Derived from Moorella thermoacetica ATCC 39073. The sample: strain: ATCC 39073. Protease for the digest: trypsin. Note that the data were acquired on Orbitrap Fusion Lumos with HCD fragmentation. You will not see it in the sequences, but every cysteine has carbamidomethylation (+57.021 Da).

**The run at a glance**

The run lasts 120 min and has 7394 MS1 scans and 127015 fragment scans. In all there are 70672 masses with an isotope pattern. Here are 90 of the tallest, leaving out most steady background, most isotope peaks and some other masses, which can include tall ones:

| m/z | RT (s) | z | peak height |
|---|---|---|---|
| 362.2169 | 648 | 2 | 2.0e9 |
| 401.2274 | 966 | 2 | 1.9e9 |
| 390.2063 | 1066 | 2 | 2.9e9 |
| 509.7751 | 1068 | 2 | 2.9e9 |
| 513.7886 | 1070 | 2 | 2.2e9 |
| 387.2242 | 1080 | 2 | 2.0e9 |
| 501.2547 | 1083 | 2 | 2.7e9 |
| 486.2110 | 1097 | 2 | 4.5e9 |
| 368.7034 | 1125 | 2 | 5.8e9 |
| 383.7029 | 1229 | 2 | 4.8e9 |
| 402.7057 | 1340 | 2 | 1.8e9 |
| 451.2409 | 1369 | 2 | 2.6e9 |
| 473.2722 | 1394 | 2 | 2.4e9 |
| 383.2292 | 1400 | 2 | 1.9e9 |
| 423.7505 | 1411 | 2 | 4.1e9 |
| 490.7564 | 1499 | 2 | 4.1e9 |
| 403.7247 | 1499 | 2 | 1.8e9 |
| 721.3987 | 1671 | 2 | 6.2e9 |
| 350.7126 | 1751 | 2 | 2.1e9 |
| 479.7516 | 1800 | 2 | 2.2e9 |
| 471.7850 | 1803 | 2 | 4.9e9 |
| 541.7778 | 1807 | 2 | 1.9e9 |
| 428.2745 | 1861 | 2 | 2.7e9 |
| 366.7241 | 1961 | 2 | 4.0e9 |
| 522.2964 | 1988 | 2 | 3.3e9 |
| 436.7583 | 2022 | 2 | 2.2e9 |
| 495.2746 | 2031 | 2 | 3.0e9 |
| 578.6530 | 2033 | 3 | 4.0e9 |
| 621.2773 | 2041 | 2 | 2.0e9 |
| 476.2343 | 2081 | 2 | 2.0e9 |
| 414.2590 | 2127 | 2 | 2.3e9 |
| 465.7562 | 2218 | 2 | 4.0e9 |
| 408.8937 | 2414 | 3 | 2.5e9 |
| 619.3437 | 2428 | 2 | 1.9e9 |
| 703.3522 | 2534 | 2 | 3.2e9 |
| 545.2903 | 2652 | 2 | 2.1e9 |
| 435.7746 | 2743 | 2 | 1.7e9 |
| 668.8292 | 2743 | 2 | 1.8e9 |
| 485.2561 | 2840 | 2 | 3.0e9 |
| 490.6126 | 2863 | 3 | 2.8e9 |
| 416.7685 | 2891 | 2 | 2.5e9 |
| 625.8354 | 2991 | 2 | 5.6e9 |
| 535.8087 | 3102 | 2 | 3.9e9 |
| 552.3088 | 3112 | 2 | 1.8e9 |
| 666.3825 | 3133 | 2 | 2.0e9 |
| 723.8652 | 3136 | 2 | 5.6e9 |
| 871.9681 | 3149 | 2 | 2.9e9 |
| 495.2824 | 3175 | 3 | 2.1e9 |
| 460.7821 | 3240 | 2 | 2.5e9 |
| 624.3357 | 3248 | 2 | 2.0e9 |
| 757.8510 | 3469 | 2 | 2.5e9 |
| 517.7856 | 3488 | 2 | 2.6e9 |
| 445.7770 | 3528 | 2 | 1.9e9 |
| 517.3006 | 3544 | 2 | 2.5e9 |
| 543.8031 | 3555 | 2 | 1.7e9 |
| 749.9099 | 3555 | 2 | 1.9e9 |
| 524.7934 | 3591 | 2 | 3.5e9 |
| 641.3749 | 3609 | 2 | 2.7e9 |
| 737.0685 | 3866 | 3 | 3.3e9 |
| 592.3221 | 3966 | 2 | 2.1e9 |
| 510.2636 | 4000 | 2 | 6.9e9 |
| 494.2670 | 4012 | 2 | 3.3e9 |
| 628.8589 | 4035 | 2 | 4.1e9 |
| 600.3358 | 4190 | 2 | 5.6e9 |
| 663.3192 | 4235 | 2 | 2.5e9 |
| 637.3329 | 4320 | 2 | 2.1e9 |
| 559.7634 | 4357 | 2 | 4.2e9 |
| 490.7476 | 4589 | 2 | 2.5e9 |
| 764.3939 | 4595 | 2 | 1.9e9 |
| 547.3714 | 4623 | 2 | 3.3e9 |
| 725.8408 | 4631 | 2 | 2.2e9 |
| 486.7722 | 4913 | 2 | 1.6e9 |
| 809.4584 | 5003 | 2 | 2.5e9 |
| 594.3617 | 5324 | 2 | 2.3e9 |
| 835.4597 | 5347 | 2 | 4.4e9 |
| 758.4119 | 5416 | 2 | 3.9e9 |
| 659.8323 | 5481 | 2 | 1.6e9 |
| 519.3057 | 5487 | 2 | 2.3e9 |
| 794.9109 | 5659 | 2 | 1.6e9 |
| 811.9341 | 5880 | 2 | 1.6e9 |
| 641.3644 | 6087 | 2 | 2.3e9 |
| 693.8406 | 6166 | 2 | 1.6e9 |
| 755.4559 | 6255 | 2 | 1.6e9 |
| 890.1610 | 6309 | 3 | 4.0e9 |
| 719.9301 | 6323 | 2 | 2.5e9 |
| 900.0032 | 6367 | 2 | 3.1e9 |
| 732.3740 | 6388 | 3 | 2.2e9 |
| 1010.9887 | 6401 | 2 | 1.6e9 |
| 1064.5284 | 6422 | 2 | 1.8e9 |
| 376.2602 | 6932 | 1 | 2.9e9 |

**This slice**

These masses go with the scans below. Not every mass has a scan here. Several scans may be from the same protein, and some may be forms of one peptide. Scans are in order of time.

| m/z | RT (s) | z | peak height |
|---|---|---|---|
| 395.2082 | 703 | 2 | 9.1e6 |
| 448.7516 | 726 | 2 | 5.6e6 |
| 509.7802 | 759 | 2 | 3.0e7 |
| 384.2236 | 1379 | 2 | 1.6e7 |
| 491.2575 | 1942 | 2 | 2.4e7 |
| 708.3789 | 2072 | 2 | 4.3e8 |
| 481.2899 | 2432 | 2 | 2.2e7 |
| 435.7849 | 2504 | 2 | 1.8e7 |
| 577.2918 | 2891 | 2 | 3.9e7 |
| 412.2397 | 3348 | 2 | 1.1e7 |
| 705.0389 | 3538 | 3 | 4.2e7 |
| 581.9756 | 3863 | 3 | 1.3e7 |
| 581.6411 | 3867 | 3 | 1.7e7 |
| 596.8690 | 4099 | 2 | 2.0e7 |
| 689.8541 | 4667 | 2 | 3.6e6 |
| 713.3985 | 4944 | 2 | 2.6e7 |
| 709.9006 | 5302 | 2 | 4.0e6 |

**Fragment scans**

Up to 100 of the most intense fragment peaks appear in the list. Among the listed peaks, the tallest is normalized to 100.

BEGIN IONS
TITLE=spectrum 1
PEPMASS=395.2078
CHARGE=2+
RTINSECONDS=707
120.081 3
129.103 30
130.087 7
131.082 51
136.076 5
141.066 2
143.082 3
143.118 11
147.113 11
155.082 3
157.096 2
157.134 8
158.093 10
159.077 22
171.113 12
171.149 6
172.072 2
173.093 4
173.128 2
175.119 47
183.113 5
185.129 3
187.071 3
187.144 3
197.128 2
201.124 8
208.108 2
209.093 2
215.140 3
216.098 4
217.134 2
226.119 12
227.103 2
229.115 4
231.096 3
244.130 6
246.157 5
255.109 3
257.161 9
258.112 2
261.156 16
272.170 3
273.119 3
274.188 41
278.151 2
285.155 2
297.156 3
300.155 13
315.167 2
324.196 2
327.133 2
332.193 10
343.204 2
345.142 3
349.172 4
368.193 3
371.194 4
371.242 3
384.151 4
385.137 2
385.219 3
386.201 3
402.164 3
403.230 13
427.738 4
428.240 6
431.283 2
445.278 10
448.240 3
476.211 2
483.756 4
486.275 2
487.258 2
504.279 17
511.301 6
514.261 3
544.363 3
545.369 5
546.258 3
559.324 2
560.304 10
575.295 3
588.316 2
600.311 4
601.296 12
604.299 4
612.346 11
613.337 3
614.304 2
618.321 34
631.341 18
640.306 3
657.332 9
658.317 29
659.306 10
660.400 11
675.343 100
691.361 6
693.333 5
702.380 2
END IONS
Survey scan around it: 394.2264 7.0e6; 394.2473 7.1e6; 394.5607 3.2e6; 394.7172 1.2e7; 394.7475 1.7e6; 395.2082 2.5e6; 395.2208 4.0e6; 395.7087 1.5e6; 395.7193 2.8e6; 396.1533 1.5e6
Leading candidate: SAADLANK - near certain, 99%
Source protein: Molybdate-binding protein ModA (Moth_1824, Q2RHG5)
Ion assignments:
129.103 → y1-H2O
130.087 → y1-NH3
131.082 → a2
141.066 → b2-H2O
147.113 → y1
159.077 → b2
244.130 → y2-NH3
261.156 → y2
300.155 → int(ADL)
315.167 → y3-NH3
327.133 → b4-H2O
332.193 → y3
345.142 → b4
371.194 → int(AADL)
386.201 → prec-H2O^2
445.278 → y4
560.304 → y5
613.337 → y6-H2O
631.341 → y6
702.380 → y7
Probable co-eluting peptide: LGNTEVR/2 at m/z 394.72, with b2 171.113, y1 175.119, y2 274.188, b3 285.155, y3 403.230, y4 504.279, y5 618.321, y6 675.343

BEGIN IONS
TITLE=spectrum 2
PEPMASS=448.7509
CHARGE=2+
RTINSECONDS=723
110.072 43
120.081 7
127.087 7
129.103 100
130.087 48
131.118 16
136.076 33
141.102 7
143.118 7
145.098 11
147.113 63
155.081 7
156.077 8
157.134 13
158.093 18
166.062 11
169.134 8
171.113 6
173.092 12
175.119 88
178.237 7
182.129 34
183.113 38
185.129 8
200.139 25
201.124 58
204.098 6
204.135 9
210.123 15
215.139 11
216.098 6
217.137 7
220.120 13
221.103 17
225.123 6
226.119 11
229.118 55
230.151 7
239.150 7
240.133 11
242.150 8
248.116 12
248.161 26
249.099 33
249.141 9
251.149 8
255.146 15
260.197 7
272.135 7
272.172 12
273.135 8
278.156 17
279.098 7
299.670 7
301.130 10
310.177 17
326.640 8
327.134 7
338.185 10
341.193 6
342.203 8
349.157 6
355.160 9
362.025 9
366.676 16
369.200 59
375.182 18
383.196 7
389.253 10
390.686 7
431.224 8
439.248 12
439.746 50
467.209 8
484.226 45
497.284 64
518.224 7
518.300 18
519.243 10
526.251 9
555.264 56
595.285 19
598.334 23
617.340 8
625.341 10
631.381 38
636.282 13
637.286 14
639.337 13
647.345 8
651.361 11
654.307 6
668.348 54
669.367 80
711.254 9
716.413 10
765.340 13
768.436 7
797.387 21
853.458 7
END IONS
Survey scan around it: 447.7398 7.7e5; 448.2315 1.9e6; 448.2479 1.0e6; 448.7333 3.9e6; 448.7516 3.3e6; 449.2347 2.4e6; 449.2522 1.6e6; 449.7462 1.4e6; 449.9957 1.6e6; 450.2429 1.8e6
Leading candidate: QVATPQPR - near certain, 99%
Source protein: Molybdate-binding protein ModA (Moth_1824, Q2RHG5)
Ion assignments:
158.093 → y1-NH3
175.119 → y1
200.139 → a2
210.123 → b2-H2O
255.146 → y2-NH3
272.172 → y2
299.670 → y5^2
383.196 → b4-NH3
439.746 → prec-H2O^2
497.284 → y4
598.334 → y5
651.361 → y6-H2O
669.367 → y6
768.436 → y7

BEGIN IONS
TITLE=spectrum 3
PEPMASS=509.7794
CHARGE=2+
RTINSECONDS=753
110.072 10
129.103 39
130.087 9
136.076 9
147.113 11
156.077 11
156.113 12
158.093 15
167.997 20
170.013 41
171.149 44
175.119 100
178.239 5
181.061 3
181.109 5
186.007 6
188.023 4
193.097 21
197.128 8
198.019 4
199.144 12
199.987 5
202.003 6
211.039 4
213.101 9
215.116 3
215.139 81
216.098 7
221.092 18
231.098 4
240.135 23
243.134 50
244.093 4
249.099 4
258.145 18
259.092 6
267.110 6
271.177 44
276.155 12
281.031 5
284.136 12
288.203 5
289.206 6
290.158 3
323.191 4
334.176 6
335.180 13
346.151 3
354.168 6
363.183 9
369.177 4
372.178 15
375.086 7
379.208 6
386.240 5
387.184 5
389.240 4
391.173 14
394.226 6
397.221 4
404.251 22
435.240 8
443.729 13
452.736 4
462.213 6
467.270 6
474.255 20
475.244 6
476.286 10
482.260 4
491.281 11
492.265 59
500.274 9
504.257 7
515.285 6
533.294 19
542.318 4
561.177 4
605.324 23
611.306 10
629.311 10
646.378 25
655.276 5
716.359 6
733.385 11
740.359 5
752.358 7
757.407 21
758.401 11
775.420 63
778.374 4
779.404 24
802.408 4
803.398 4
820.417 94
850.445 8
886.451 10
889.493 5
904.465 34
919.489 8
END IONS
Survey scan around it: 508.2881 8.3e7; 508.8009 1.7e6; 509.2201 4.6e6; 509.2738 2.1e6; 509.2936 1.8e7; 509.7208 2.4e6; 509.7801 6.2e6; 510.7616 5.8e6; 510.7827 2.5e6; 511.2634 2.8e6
Leading candidate: VVSQETTVR - very likely, 95%
Source protein: Molybdate-binding protein ModA (Moth_1824, Q2RHG5)
Ion assignments:
158.093 → y1-NH3
171.149 → a2
175.119 → y1
199.144 → b2
476.286 → y4
605.324 → y5
716.359 → y6-NH3
733.385 → y6
802.408 → y7-H2O
803.398 → y7-NH3
820.417 → y7
919.489 → y8
Probable co-eluting peptide: LEELEKEK/2 at m/z 509.28, with y1 147.113, b2 243.134, y2 276.155, b3 372.178, y3 404.251, y4 533.294, y5 646.378, y6 775.420, y7 904.465

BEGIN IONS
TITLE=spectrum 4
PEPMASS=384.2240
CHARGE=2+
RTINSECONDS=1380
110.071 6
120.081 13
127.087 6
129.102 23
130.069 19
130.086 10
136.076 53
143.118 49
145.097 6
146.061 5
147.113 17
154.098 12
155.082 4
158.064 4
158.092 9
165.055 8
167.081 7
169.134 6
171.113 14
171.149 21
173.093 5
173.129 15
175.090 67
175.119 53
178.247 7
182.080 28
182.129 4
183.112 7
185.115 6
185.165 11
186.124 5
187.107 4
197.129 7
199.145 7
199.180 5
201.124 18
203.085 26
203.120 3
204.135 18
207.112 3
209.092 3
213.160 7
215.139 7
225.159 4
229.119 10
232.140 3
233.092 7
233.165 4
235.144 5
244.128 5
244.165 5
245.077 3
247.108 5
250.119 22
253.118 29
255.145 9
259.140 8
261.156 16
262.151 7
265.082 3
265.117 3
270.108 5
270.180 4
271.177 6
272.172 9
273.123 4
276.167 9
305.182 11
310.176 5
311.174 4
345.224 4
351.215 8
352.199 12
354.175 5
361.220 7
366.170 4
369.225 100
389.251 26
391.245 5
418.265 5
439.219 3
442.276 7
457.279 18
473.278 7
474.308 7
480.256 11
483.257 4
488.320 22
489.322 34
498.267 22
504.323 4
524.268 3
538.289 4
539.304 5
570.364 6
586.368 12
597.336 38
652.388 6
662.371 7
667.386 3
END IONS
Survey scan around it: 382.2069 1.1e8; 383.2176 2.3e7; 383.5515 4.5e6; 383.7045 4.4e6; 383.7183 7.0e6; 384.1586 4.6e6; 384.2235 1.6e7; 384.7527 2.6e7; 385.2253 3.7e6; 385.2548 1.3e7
Leading candidate: GLVEPPR - very likely, 85% or something unlisted - long shot, 15%
Source protein: Molybdate-binding protein ModA (Moth_1824, Q2RHG5)
Ion assignments:
143.118 → a2
158.092 → y1-NH3
171.113 → b2
175.119 → y1
255.145 → y2-NH3
270.180 → b3
272.172 → y2
351.215 → y3-H2O
352.199 → y3-NH3
369.225 → y3
480.256 → y4-H2O
498.267 → y4
597.336 → y5

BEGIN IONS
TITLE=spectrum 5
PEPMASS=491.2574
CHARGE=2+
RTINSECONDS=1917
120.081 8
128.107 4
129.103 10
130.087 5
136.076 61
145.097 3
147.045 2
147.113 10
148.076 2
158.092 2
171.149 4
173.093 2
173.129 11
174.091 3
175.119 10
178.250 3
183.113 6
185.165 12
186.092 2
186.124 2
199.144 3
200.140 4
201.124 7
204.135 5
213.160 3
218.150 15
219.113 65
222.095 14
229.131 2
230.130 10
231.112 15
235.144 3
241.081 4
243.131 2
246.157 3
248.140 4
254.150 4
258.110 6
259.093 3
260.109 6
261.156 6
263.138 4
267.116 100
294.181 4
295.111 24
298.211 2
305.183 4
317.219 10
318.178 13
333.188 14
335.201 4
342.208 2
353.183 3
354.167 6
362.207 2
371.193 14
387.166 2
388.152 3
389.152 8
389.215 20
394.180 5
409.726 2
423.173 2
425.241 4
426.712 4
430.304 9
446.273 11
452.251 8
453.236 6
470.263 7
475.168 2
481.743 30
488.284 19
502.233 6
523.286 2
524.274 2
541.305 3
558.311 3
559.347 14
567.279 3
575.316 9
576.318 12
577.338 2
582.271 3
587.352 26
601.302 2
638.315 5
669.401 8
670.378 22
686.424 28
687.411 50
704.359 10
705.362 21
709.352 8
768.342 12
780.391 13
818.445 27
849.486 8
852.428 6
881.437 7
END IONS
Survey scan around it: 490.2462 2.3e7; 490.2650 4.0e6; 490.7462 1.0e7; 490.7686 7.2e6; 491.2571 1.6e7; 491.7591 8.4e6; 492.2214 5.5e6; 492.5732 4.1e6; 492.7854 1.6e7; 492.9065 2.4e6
Leading candidate: YMQELVAK - near certain, 99%
Source protein: Molybdate-binding protein ModA (Moth_1824, Q2RHG5)
Ion assignments:
129.103 → y1-H2O
130.087 → y1-NH3
136.076 → imm(Y)
147.113 → y1
200.140 → y2-H2O
201.124 → y2-NH3
218.150 → y2
267.116 → a2
295.111 → b2
317.219 → y3
335.201 → y6-H2O^2
353.183 → int(QEL-H2O)
371.193 → int(QEL)
389.152 → int(MQE)
409.726 → y7^2
423.173 → b3
430.304 → y4
470.263 → int(QELV)
502.233 → int(MQEL)
559.347 → y5
669.401 → y6-H2O
670.378 → y6-NH3
687.411 → y6
818.445 → y7
Probable co-eluting peptide: QFEELSAR/2 at m/z 490.25, with y1 175.119, y2 246.157, y3 333.188, y4 446.273, y5 575.316, y6 704.359

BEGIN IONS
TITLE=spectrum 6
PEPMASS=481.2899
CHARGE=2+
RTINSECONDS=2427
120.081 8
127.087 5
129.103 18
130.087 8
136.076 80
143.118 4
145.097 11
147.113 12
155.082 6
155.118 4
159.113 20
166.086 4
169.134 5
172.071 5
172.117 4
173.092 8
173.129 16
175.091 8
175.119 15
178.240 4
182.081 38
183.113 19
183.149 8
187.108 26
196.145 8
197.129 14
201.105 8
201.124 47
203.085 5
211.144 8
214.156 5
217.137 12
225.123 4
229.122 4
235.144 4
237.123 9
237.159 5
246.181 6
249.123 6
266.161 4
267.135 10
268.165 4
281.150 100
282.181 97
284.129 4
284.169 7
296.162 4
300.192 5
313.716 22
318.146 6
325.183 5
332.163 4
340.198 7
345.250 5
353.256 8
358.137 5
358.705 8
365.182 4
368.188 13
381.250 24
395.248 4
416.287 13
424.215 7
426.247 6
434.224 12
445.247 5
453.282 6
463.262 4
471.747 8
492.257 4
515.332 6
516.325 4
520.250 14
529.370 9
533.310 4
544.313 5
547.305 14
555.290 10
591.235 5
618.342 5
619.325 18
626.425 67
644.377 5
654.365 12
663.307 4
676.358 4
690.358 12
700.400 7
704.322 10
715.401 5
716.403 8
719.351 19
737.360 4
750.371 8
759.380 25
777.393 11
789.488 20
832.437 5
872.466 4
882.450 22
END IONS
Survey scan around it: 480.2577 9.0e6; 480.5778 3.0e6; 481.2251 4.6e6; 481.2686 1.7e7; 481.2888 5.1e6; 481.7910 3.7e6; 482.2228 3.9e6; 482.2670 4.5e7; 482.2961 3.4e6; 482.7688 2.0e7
Leading candidate: ATYPIAVVK - near certain, 99%
Source protein: Molybdate-binding protein ModA (Moth_1824, Q2RHG5)
Ion assignments:
129.103 → y1-H2O
130.087 → y1-NH3
136.076 → imm(Y)
145.097 → a2
147.113 → y1
155.082 → b2-H2O
173.092 → b2
246.181 → y2
282.181 → int(PIA)
313.716 → y6^2
318.146 → b3-H2O
345.250 → y3
381.250 → int(PIAV)
395.248 → y7^2
416.287 → y4
445.247 → int(YPIA)
529.370 → y5
626.425 → y6
716.403 → b7
789.488 → y7

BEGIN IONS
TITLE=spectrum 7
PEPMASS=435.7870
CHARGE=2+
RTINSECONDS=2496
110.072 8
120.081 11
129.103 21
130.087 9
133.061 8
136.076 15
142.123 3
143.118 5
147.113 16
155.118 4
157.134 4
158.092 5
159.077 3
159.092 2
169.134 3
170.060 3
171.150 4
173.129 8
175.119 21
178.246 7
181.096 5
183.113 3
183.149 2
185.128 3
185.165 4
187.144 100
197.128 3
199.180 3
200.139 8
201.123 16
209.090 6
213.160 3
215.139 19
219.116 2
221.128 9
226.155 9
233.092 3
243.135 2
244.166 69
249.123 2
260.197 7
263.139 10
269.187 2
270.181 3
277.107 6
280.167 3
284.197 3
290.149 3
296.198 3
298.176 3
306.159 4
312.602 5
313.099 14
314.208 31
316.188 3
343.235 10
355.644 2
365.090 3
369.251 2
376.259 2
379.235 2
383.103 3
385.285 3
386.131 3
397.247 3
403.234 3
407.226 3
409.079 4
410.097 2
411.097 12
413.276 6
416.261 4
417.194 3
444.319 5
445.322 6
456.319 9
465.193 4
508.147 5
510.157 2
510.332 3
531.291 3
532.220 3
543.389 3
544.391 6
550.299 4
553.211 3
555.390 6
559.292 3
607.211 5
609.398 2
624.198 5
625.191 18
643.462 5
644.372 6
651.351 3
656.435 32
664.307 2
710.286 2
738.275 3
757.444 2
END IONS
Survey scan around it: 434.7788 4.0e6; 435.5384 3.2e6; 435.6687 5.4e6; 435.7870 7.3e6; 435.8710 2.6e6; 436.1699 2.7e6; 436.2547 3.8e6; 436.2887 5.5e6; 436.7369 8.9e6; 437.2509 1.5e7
Leading candidate: TLTVIVPK - near certain, 99%
Source protein: Molybdate-binding protein ModA (Moth_1824, Q2RHG5)
Ion assignments:
129.103 → y1-H2O
130.087 → y1-NH3
147.113 → y1
187.144 → a2
197.128 → b2-H2O
215.139 → b2
226.155 → y2-H2O
244.166 → y2
296.198 → int(LTV-H2O)
298.176 → b3-H2O
314.208 → int(LTV)
316.188 → b3
343.235 → y3
376.259 → y7-H2O^2
397.247 → b4-H2O
413.276 → int(TVIV)
456.319 → y4
510.332 → b5-H2O
555.390 → y5
609.398 → b6-H2O
656.435 → y6

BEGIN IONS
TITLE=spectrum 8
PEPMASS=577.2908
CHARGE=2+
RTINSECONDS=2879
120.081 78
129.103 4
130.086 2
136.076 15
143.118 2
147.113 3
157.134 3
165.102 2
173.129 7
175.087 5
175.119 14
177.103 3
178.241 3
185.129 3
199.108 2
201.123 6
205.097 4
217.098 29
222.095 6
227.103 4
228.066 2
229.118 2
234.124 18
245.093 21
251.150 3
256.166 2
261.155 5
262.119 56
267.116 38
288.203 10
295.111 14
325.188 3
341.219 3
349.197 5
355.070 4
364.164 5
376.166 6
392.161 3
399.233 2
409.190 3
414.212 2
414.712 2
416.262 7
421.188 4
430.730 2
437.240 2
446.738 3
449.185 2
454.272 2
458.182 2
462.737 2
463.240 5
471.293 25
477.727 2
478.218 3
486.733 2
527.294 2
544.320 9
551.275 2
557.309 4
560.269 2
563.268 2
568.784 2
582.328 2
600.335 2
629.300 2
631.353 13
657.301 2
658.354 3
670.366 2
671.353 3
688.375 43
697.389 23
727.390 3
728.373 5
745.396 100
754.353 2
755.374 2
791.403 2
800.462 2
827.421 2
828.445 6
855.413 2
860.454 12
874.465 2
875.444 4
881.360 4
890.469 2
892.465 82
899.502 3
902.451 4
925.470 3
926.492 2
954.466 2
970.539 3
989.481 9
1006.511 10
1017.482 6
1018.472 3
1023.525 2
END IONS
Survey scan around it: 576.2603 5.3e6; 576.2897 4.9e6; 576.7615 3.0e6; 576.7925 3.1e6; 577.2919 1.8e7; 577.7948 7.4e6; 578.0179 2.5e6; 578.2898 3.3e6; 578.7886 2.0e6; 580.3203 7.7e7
Leading candidate: FNFGGSQQLR - near certain, 99%
Source protein: Molybdate-binding protein ModA (Moth_1824, Q2RHG5)
Ion assignments:
120.081 → imm(F)
175.119 → y1
177.103 → int(FG-CO)
205.097 → int(FG)
234.124 → a2
245.093 → b2-NH3
262.119 → b2
288.203 → y2
392.161 → b3-NH3
399.233 → y3-NH3
409.190 → b3
416.262 → y3
446.738 → y8^2
449.185 → b4-NH3
527.294 → y4-NH3
544.320 → y4
568.784 → prec-NH3^2
631.353 → y5
670.366 → y6-H2O
671.353 → y6-NH3
688.375 → y6
727.390 → y7-H2O
728.373 → y7-NH3
745.396 → y7
875.444 → y8-NH3
892.465 → y8
989.481 → y9-NH3
1006.511 → y9
Probable co-eluting peptide: LAAAGLTPGDIR/2 at m/z 577.83, with b2 185.129, b3 256.166, y5 557.309, y6 658.354, y9 899.502, y10 970.539

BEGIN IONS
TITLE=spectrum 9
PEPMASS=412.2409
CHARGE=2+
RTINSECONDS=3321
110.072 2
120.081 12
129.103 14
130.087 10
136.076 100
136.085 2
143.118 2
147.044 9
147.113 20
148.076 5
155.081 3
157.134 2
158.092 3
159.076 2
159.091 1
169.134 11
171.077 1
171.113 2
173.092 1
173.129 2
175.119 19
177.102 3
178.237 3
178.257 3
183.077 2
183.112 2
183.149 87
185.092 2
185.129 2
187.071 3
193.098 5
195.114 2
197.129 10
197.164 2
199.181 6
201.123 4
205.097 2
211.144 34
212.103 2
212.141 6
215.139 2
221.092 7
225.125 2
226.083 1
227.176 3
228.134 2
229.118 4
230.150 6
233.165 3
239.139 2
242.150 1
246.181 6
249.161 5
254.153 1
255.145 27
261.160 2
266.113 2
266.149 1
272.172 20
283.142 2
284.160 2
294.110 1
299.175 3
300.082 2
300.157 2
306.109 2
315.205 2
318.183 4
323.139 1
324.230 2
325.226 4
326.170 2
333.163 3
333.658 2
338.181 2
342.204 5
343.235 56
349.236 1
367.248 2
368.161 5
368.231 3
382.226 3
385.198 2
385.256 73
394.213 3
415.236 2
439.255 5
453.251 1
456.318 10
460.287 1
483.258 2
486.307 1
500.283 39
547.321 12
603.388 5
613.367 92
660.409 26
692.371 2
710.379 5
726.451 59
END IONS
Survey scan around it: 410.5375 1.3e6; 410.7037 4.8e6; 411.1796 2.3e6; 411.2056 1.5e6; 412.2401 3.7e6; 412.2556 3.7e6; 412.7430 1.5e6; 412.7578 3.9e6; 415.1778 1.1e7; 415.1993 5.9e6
Leading candidate: YGFLPVK - near certain, 99%
Source protein: Molybdate-binding protein ModA (Moth_1824, Q2RHG5)
Ion assignments:
120.081 → imm(F)
129.103 → y1-H2O
130.087 → y1-NH3
136.076 → imm(Y)
147.113 → y1
193.098 → a2
221.092 → b2
246.181 → y2
318.183 → int(GFL)
325.226 → y3-H2O
343.235 → y3
368.161 → b3
415.236 → int(GFLP)
456.318 → y4
603.388 → y5
660.409 → y6

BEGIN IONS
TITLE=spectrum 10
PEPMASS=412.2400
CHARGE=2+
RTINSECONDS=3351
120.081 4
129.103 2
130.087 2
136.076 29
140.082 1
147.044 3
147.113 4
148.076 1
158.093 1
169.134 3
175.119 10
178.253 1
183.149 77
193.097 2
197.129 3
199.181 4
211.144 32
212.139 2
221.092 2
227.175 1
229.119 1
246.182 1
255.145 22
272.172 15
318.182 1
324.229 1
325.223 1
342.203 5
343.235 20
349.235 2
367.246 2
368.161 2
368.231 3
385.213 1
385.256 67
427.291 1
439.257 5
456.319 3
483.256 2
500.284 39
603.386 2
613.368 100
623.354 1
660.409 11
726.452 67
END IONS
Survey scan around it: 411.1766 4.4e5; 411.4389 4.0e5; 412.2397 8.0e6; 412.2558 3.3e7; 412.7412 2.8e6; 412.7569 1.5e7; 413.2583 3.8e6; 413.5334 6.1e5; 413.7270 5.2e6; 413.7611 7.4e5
The same precursor as scan 9. Shared peaks include scan 9's b2, b3, y1, y2, y3, y4, y5 and y6.
Leading candidate: YGFLPVK - very likely, 90%
Source protein: Molybdate-binding protein ModA (Moth_1824, Q2RHG5)
Ion assignments:
120.081 → imm(F)
129.103 → y1-H2O
130.087 → y1-NH3
136.076 → imm(Y)
147.113 → y1
193.097 → a2
221.092 → b2
246.182 → y2
325.223 → y3-H2O
343.235 → y3
368.161 → b3
456.319 → y4
603.386 → y5
660.409 → y6

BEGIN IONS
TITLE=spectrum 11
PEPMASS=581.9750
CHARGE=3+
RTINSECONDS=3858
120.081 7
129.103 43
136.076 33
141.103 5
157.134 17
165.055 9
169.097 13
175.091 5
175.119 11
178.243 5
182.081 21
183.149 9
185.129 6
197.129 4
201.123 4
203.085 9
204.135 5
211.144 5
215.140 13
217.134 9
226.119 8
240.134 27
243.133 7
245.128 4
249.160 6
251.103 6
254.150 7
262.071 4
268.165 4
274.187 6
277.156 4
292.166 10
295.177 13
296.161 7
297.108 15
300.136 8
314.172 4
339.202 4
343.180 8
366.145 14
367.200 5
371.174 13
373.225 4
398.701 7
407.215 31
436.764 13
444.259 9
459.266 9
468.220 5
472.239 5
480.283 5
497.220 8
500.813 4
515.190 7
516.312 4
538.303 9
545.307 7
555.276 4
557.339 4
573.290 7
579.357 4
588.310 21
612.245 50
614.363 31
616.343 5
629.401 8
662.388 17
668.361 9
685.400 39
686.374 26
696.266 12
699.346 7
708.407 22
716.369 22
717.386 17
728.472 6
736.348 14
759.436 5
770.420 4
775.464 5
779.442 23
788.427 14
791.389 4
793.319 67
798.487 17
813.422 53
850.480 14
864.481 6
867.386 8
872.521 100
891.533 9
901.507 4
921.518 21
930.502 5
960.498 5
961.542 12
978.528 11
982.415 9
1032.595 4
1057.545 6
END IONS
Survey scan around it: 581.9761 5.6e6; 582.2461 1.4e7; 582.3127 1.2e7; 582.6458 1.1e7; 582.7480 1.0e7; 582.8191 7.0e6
Leading candidate: DKLDTIPFPQEANVR at M+1 - near certain, 99%
Source protein: Molybdate-binding protein ModA (Moth_1824, Q2RHG5)
Ion assignments:
120.081 → imm(F)
175.119 → y1
226.119 → b2-H2O
274.187 → y2
339.202 → b3-H2O
398.701 → y7-NH3^2
407.215 → y7^2
459.266 → y4
472.239 → b4
555.276 → b5-H2O
573.290 → b5
588.310 → y5
668.361 → b6-H2O
686.374 → b6
699.346 → y6-NH3
716.369 → y6
813.422 → y7
930.502 → b8
960.498 → y8
1057.545 → y9

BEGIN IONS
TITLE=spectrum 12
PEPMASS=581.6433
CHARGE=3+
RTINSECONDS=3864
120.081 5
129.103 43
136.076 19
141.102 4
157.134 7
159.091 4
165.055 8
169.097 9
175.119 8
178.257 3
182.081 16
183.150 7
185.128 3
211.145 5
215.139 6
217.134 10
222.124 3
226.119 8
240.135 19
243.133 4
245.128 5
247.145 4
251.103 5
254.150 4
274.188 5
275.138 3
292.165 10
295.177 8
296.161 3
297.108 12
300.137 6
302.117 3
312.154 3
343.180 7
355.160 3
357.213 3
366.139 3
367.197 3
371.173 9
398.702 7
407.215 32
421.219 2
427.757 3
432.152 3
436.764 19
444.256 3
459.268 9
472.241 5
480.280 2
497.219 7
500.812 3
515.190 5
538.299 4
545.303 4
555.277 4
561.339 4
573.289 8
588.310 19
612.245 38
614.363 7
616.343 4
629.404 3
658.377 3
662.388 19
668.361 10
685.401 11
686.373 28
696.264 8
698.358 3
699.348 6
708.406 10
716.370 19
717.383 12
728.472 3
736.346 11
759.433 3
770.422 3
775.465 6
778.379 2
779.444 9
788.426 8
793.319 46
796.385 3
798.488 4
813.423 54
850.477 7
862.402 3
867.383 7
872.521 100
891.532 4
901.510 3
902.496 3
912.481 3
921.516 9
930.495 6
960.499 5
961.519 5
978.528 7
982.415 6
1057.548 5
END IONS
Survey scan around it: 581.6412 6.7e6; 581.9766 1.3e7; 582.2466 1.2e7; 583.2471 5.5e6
Leading candidate: DKLDTIPFPQEANVR - near certain, 99%
Source protein: Molybdate-binding protein ModA (Moth_1824, Q2RHG5)
Ion assignments:
120.081 → imm(F)
175.119 → y1
226.119 → b2-H2O
274.188 → y2
355.160 → int(PQE)
357.213 → b3
398.702 → y7-NH3^2
407.215 → y7^2
459.268 → y4
472.241 → b4
555.277 → b5-H2O
573.289 → b5
588.310 → y5
658.377 → a6
668.361 → b6-H2O
686.373 → b6
698.358 → y6-H2O
699.348 → y6-NH3
716.370 → y6
813.423 → y7
902.496 → a8
912.481 → b8-H2O
930.495 → b8
960.499 → y8
1057.548 → y9
Probable co-eluting peptide: APAMPPGGGMDY/2 at m/z 582.25, with b2 169.097, y1 182.081, b3 240.135, y2 297.108, b4 371.173, y7 696.264, b9 736.346, y8 793.319, b10 867.383, b11 982.415

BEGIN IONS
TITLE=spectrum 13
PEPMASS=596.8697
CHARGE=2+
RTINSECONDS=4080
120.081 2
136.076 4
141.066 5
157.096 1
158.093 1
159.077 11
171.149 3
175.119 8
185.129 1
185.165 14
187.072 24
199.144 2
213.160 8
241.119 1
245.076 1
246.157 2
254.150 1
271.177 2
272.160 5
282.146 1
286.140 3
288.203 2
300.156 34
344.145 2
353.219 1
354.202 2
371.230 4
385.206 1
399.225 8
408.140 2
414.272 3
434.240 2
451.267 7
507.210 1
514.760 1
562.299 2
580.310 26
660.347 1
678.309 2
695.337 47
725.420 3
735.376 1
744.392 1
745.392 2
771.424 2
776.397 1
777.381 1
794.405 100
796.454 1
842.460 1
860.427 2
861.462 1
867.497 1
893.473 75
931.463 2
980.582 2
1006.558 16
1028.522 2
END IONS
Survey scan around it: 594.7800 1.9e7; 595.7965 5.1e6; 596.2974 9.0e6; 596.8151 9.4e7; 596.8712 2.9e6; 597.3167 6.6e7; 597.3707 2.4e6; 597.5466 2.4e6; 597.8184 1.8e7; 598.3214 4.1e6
Leading candidate: LVLAAPDVPIGK - very likely, 90%
Source protein: Molybdate-binding protein ModA (Moth_1824, Q2RHG5)
Ion assignments:
185.165 → a2
213.160 → b2
414.272 → y4
725.420 → y7
796.454 → y8
867.497 → y9
980.582 → y10
Probable co-eluting peptide: GEIVVDEYLR/2 at m/z 596.81, with y1 175.119, b2 187.072, y2 288.203, b3 300.156, b4 399.225, y3 451.267, y4 580.310, y5 695.337, y6 794.405, y7 893.473, y8 1006.558

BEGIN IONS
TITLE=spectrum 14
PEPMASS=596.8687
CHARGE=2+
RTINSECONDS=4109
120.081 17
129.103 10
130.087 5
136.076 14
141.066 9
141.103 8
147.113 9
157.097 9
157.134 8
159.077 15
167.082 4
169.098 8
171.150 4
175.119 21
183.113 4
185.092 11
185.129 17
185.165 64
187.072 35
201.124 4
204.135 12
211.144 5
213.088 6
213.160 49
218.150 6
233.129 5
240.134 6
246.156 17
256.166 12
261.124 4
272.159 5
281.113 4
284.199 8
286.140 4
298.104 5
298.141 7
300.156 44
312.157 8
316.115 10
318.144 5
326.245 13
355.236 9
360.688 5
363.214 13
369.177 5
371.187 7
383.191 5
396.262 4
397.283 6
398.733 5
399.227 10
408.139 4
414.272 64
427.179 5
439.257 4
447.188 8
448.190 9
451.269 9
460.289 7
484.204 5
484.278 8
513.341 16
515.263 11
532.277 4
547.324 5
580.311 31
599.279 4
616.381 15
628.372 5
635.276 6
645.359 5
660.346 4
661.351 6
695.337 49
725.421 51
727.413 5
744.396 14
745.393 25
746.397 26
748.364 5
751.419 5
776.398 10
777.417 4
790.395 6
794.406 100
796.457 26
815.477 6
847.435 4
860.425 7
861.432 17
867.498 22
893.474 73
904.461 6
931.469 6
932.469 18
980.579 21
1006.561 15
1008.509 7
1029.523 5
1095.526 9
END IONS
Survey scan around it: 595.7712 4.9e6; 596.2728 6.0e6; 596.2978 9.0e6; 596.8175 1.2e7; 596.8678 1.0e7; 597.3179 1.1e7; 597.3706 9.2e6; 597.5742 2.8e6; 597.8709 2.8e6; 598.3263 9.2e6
Same precursor as scan 13 and at about the same time. Recurring here: scan 13's b2, y4, y7, y8, y9 and y10.
Leading candidate: LVLAAPDVPIGK - near certain, 99%
Source protein: Molybdate-binding protein ModA (Moth_1824, Q2RHG5)
Ion assignments:
129.103 → y1-H2O
130.087 → y1-NH3
147.113 → y1
185.165 → a2
204.135 → y2
213.160 → b2
240.134 → int(AAP)
256.166 → int(LAA)
284.199 → int(VLA)
312.157 → int(PDV)
326.245 → b3
355.236 → int(VLAA)
363.214 → y7^2
383.191 → int(APDV)
396.262 → y4-H2O
397.283 → b4
398.733 → y8^2
414.272 → y4
513.341 → y5
628.372 → y6
725.421 → y7
796.457 → y8
867.498 → y9
980.579 → y10
Probable co-eluting peptide: GEIVVDEYLR/2 at m/z 596.81, with y1 175.119, b2 187.072, b3 300.156, b4 399.227, y3 451.269, y4 580.311, y5 695.337, y6 794.406, y7 893.474, y8 1006.561

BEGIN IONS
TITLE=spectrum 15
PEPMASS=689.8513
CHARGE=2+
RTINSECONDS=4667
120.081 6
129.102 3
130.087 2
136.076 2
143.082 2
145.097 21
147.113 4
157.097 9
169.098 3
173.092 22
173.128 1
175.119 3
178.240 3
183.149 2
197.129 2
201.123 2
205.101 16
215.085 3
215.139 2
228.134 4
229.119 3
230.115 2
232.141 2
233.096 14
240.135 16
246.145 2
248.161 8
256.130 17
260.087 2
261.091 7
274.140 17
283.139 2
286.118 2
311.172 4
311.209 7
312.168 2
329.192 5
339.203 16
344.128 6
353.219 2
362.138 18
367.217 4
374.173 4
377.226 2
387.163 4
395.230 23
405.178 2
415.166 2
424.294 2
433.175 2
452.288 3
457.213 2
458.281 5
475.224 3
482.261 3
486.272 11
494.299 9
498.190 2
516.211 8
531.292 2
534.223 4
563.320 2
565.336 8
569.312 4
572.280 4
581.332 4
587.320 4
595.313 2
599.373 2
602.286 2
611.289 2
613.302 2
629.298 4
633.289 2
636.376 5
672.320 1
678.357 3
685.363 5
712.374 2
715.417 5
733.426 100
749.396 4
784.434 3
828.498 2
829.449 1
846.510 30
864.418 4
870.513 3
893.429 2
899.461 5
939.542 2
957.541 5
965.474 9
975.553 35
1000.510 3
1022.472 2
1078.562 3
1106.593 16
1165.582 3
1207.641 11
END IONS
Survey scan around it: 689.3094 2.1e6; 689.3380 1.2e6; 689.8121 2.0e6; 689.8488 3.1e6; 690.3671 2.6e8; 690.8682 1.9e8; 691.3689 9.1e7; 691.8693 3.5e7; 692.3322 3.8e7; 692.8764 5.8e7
Leading candidate: AAASLTDAFGEIGR - very likely, 90%
Source protein: Molybdate-binding protein ModA (Moth_1824, Q2RHG5)
Ion assignments:
120.081 → imm(F)
143.082 → b2
175.119 → y1
232.141 → y2
283.139 → b4-H2O
531.292 → y5
678.357 → y6
749.396 → y7
864.418 → y8
965.474 → y9
1078.562 → y10
1165.582 → y11

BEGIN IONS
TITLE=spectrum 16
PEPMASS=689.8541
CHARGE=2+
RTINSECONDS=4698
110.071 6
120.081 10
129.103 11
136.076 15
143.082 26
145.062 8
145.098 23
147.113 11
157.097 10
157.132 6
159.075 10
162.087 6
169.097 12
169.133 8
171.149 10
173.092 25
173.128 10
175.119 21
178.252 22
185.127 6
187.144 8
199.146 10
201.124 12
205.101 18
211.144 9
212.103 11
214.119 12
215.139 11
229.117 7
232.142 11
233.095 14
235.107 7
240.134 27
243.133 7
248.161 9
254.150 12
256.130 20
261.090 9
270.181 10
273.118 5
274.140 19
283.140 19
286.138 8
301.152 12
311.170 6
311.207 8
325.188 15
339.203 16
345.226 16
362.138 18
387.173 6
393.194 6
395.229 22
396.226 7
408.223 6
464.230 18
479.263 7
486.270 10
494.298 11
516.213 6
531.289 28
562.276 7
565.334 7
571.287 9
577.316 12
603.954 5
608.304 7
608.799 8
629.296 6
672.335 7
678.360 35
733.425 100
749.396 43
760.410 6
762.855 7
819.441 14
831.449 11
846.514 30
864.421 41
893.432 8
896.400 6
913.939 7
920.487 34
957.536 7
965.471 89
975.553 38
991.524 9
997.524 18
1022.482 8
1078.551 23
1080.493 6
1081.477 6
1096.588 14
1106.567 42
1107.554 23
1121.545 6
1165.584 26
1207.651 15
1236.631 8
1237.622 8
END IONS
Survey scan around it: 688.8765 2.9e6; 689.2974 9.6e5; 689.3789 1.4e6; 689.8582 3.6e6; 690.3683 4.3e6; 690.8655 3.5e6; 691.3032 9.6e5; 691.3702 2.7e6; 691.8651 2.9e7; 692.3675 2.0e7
Same precursor as scan 15. Shared peaks include scan 15's y2, y5, y6, y7, y8, y9, y10 and y11.
Leading candidate: AAASLTDAFGEIGR - near certain, 99%
Source protein: Molybdate-binding protein ModA (Moth_1824, Q2RHG5)
Ion assignments:
120.081 → imm(F)
143.082 → b2
175.119 → y1
214.119 → b3
232.142 → y2
283.140 → b4-H2O
301.152 → b4
345.226 → y3
396.226 → b5-H2O
531.289 → y5
678.360 → y6
749.396 → y7
864.421 → y8
965.471 → y9
1078.551 → y10
1165.584 → y11
1236.631 → y12

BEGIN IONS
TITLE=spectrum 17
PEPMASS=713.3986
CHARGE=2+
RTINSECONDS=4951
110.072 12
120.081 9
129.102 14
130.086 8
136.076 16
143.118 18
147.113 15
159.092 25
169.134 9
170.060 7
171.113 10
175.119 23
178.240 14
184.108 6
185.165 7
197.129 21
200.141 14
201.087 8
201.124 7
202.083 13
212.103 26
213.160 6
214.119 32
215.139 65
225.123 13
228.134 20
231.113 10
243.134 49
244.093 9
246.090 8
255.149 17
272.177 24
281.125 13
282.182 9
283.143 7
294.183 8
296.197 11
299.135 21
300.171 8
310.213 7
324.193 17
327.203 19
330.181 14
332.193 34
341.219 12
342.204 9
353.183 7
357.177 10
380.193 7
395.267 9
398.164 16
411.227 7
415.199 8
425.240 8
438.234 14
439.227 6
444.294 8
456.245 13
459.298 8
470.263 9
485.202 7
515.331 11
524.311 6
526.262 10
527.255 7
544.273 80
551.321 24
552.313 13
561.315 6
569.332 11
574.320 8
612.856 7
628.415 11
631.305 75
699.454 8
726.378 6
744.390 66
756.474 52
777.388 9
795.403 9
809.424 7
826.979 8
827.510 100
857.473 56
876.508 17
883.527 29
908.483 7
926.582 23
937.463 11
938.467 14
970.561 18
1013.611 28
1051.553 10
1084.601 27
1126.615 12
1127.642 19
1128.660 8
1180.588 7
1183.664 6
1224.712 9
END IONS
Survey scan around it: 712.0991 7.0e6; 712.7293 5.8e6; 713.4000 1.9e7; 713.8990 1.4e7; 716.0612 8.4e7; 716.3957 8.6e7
Leading candidate: ELVNLILSPDGQK - near certain, 99%
Source protein: Molybdate-binding protein ModA (Moth_1824, Q2RHG5)
Ion assignments:
129.102 → y1-H2O
130.086 → y1-NH3
147.113 → y1
215.139 → a2
225.123 → b2-H2O
243.134 → b2
324.193 → b3-H2O
327.203 → int(LVN)
332.193 → y3
341.219 → int(NLI)
342.204 → b3
438.234 → b4-H2O
456.245 → b4
526.262 → y5-H2O
544.273 → y5
551.321 → b5-H2O
569.332 → b5
631.305 → y6
726.378 → y7-H2O
744.390 → y7
857.473 → y8
970.561 → y9
1084.601 → y10
1183.664 → y11

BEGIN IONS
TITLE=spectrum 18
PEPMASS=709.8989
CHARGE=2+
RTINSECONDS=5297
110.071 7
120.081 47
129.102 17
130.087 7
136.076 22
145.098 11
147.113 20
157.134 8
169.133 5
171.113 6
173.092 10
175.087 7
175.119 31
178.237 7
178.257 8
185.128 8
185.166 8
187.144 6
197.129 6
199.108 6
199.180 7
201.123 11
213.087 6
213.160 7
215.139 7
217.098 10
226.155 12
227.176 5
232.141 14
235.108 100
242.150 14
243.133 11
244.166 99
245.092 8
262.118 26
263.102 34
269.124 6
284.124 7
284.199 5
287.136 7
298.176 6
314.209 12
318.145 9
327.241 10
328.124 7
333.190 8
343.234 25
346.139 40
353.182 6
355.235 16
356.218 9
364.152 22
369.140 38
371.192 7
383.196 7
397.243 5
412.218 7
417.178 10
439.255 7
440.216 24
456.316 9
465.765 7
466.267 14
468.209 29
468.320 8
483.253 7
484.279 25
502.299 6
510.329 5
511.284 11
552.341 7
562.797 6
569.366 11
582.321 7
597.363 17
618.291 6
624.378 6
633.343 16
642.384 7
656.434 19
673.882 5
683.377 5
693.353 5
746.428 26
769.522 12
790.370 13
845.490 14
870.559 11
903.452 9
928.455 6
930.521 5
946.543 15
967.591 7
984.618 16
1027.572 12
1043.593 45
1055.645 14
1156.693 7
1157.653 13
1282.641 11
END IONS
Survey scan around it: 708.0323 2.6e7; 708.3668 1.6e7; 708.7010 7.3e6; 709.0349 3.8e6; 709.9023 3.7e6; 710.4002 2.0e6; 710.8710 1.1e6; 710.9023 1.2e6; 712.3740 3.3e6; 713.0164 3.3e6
Relative to scan 7, this peptide measures about 548.22 Da heavier. Shared peaks include that scan's y1, y2, y3, y4 and y6.
Leading candidate: DFTANTLTVIVPK - near certain, 99%
Source protein: Molybdate-binding protein ModA (Moth_1824, Q2RHG5)
Ion assignments:
120.081 → imm(F)
129.102 → y1-H2O
130.087 → y1-NH3
147.113 → y1
226.155 → y2-H2O
235.108 → a2
244.166 → y2
245.092 → b2-H2O
263.102 → b2
269.124 → int(TAN-H2O)
287.136 → int(TAN)
314.209 → int(LTV)
343.234 → y3
346.139 → b3-H2O
364.152 → b3
417.178 → b4-H2O
456.316 → y4
656.434 → y6
769.522 → y7
870.559 → y8
967.591 → y9-NH3
1055.645 → y10
1156.693 → y11

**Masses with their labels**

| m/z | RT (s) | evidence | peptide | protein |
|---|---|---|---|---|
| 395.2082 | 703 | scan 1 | SAADLANK | Molybdate-binding protein ModA (Q2RHG5) |
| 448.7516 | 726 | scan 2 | QVATPQPR | Molybdate-binding protein ModA (Q2RHG5) |
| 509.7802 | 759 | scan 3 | VVSQETTVR | Molybdate-binding protein ModA (Q2RHG5) |
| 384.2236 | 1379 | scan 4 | GLVEPPR | Molybdate-binding protein ModA (Q2RHG5) |
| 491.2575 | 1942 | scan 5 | YMQELVAK | Molybdate-binding protein ModA (Q2RHG5) |
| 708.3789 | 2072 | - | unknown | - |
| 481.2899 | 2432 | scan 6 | ATYPIAVVK | Molybdate-binding protein ModA (Q2RHG5) |
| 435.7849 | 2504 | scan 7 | TLTVIVPK | Molybdate-binding protein ModA (Q2RHG5) |
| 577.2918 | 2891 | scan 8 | FNFGGSQQLR | Molybdate-binding protein ModA (Q2RHG5) |
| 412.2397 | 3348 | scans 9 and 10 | YGFLPVK | Molybdate-binding protein ModA (Q2RHG5) |
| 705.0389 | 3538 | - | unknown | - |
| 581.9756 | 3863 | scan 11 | DKLDTIPFPQEANVR at M+1 | Molybdate-binding protein ModA (Q2RHG5) |
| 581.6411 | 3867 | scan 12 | DKLDTIPFPQEANVR | Molybdate-binding protein ModA (Q2RHG5) |
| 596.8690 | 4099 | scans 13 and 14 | LVLAAPDVPIGK | Molybdate-binding protein ModA (Q2RHG5) |
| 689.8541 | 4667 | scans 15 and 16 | AAASLTDAFGEIGR | Molybdate-binding protein ModA (Q2RHG5) |
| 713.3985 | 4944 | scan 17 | ELVNLILSPDGQK | Molybdate-binding protein ModA (Q2RHG5) |
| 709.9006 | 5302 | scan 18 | DFTANTLTVIVPK | Molybdate-binding protein ModA (Q2RHG5) |

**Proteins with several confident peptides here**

- Scans 1, 2, 3, 4, 5, 6, 7, 8, 9, 10, 11, 12, 13, 14, 15, 16, 17 and 18: 14 peptides of Molybdate-binding protein ModA (Moth_1824, Q2RHG5). These scans cover residues 25-32, 46-59, 72-81, 100-127, 135-142, 145-156, 181-189, 216-239, 249-261 and 266-272 of its 275 residues.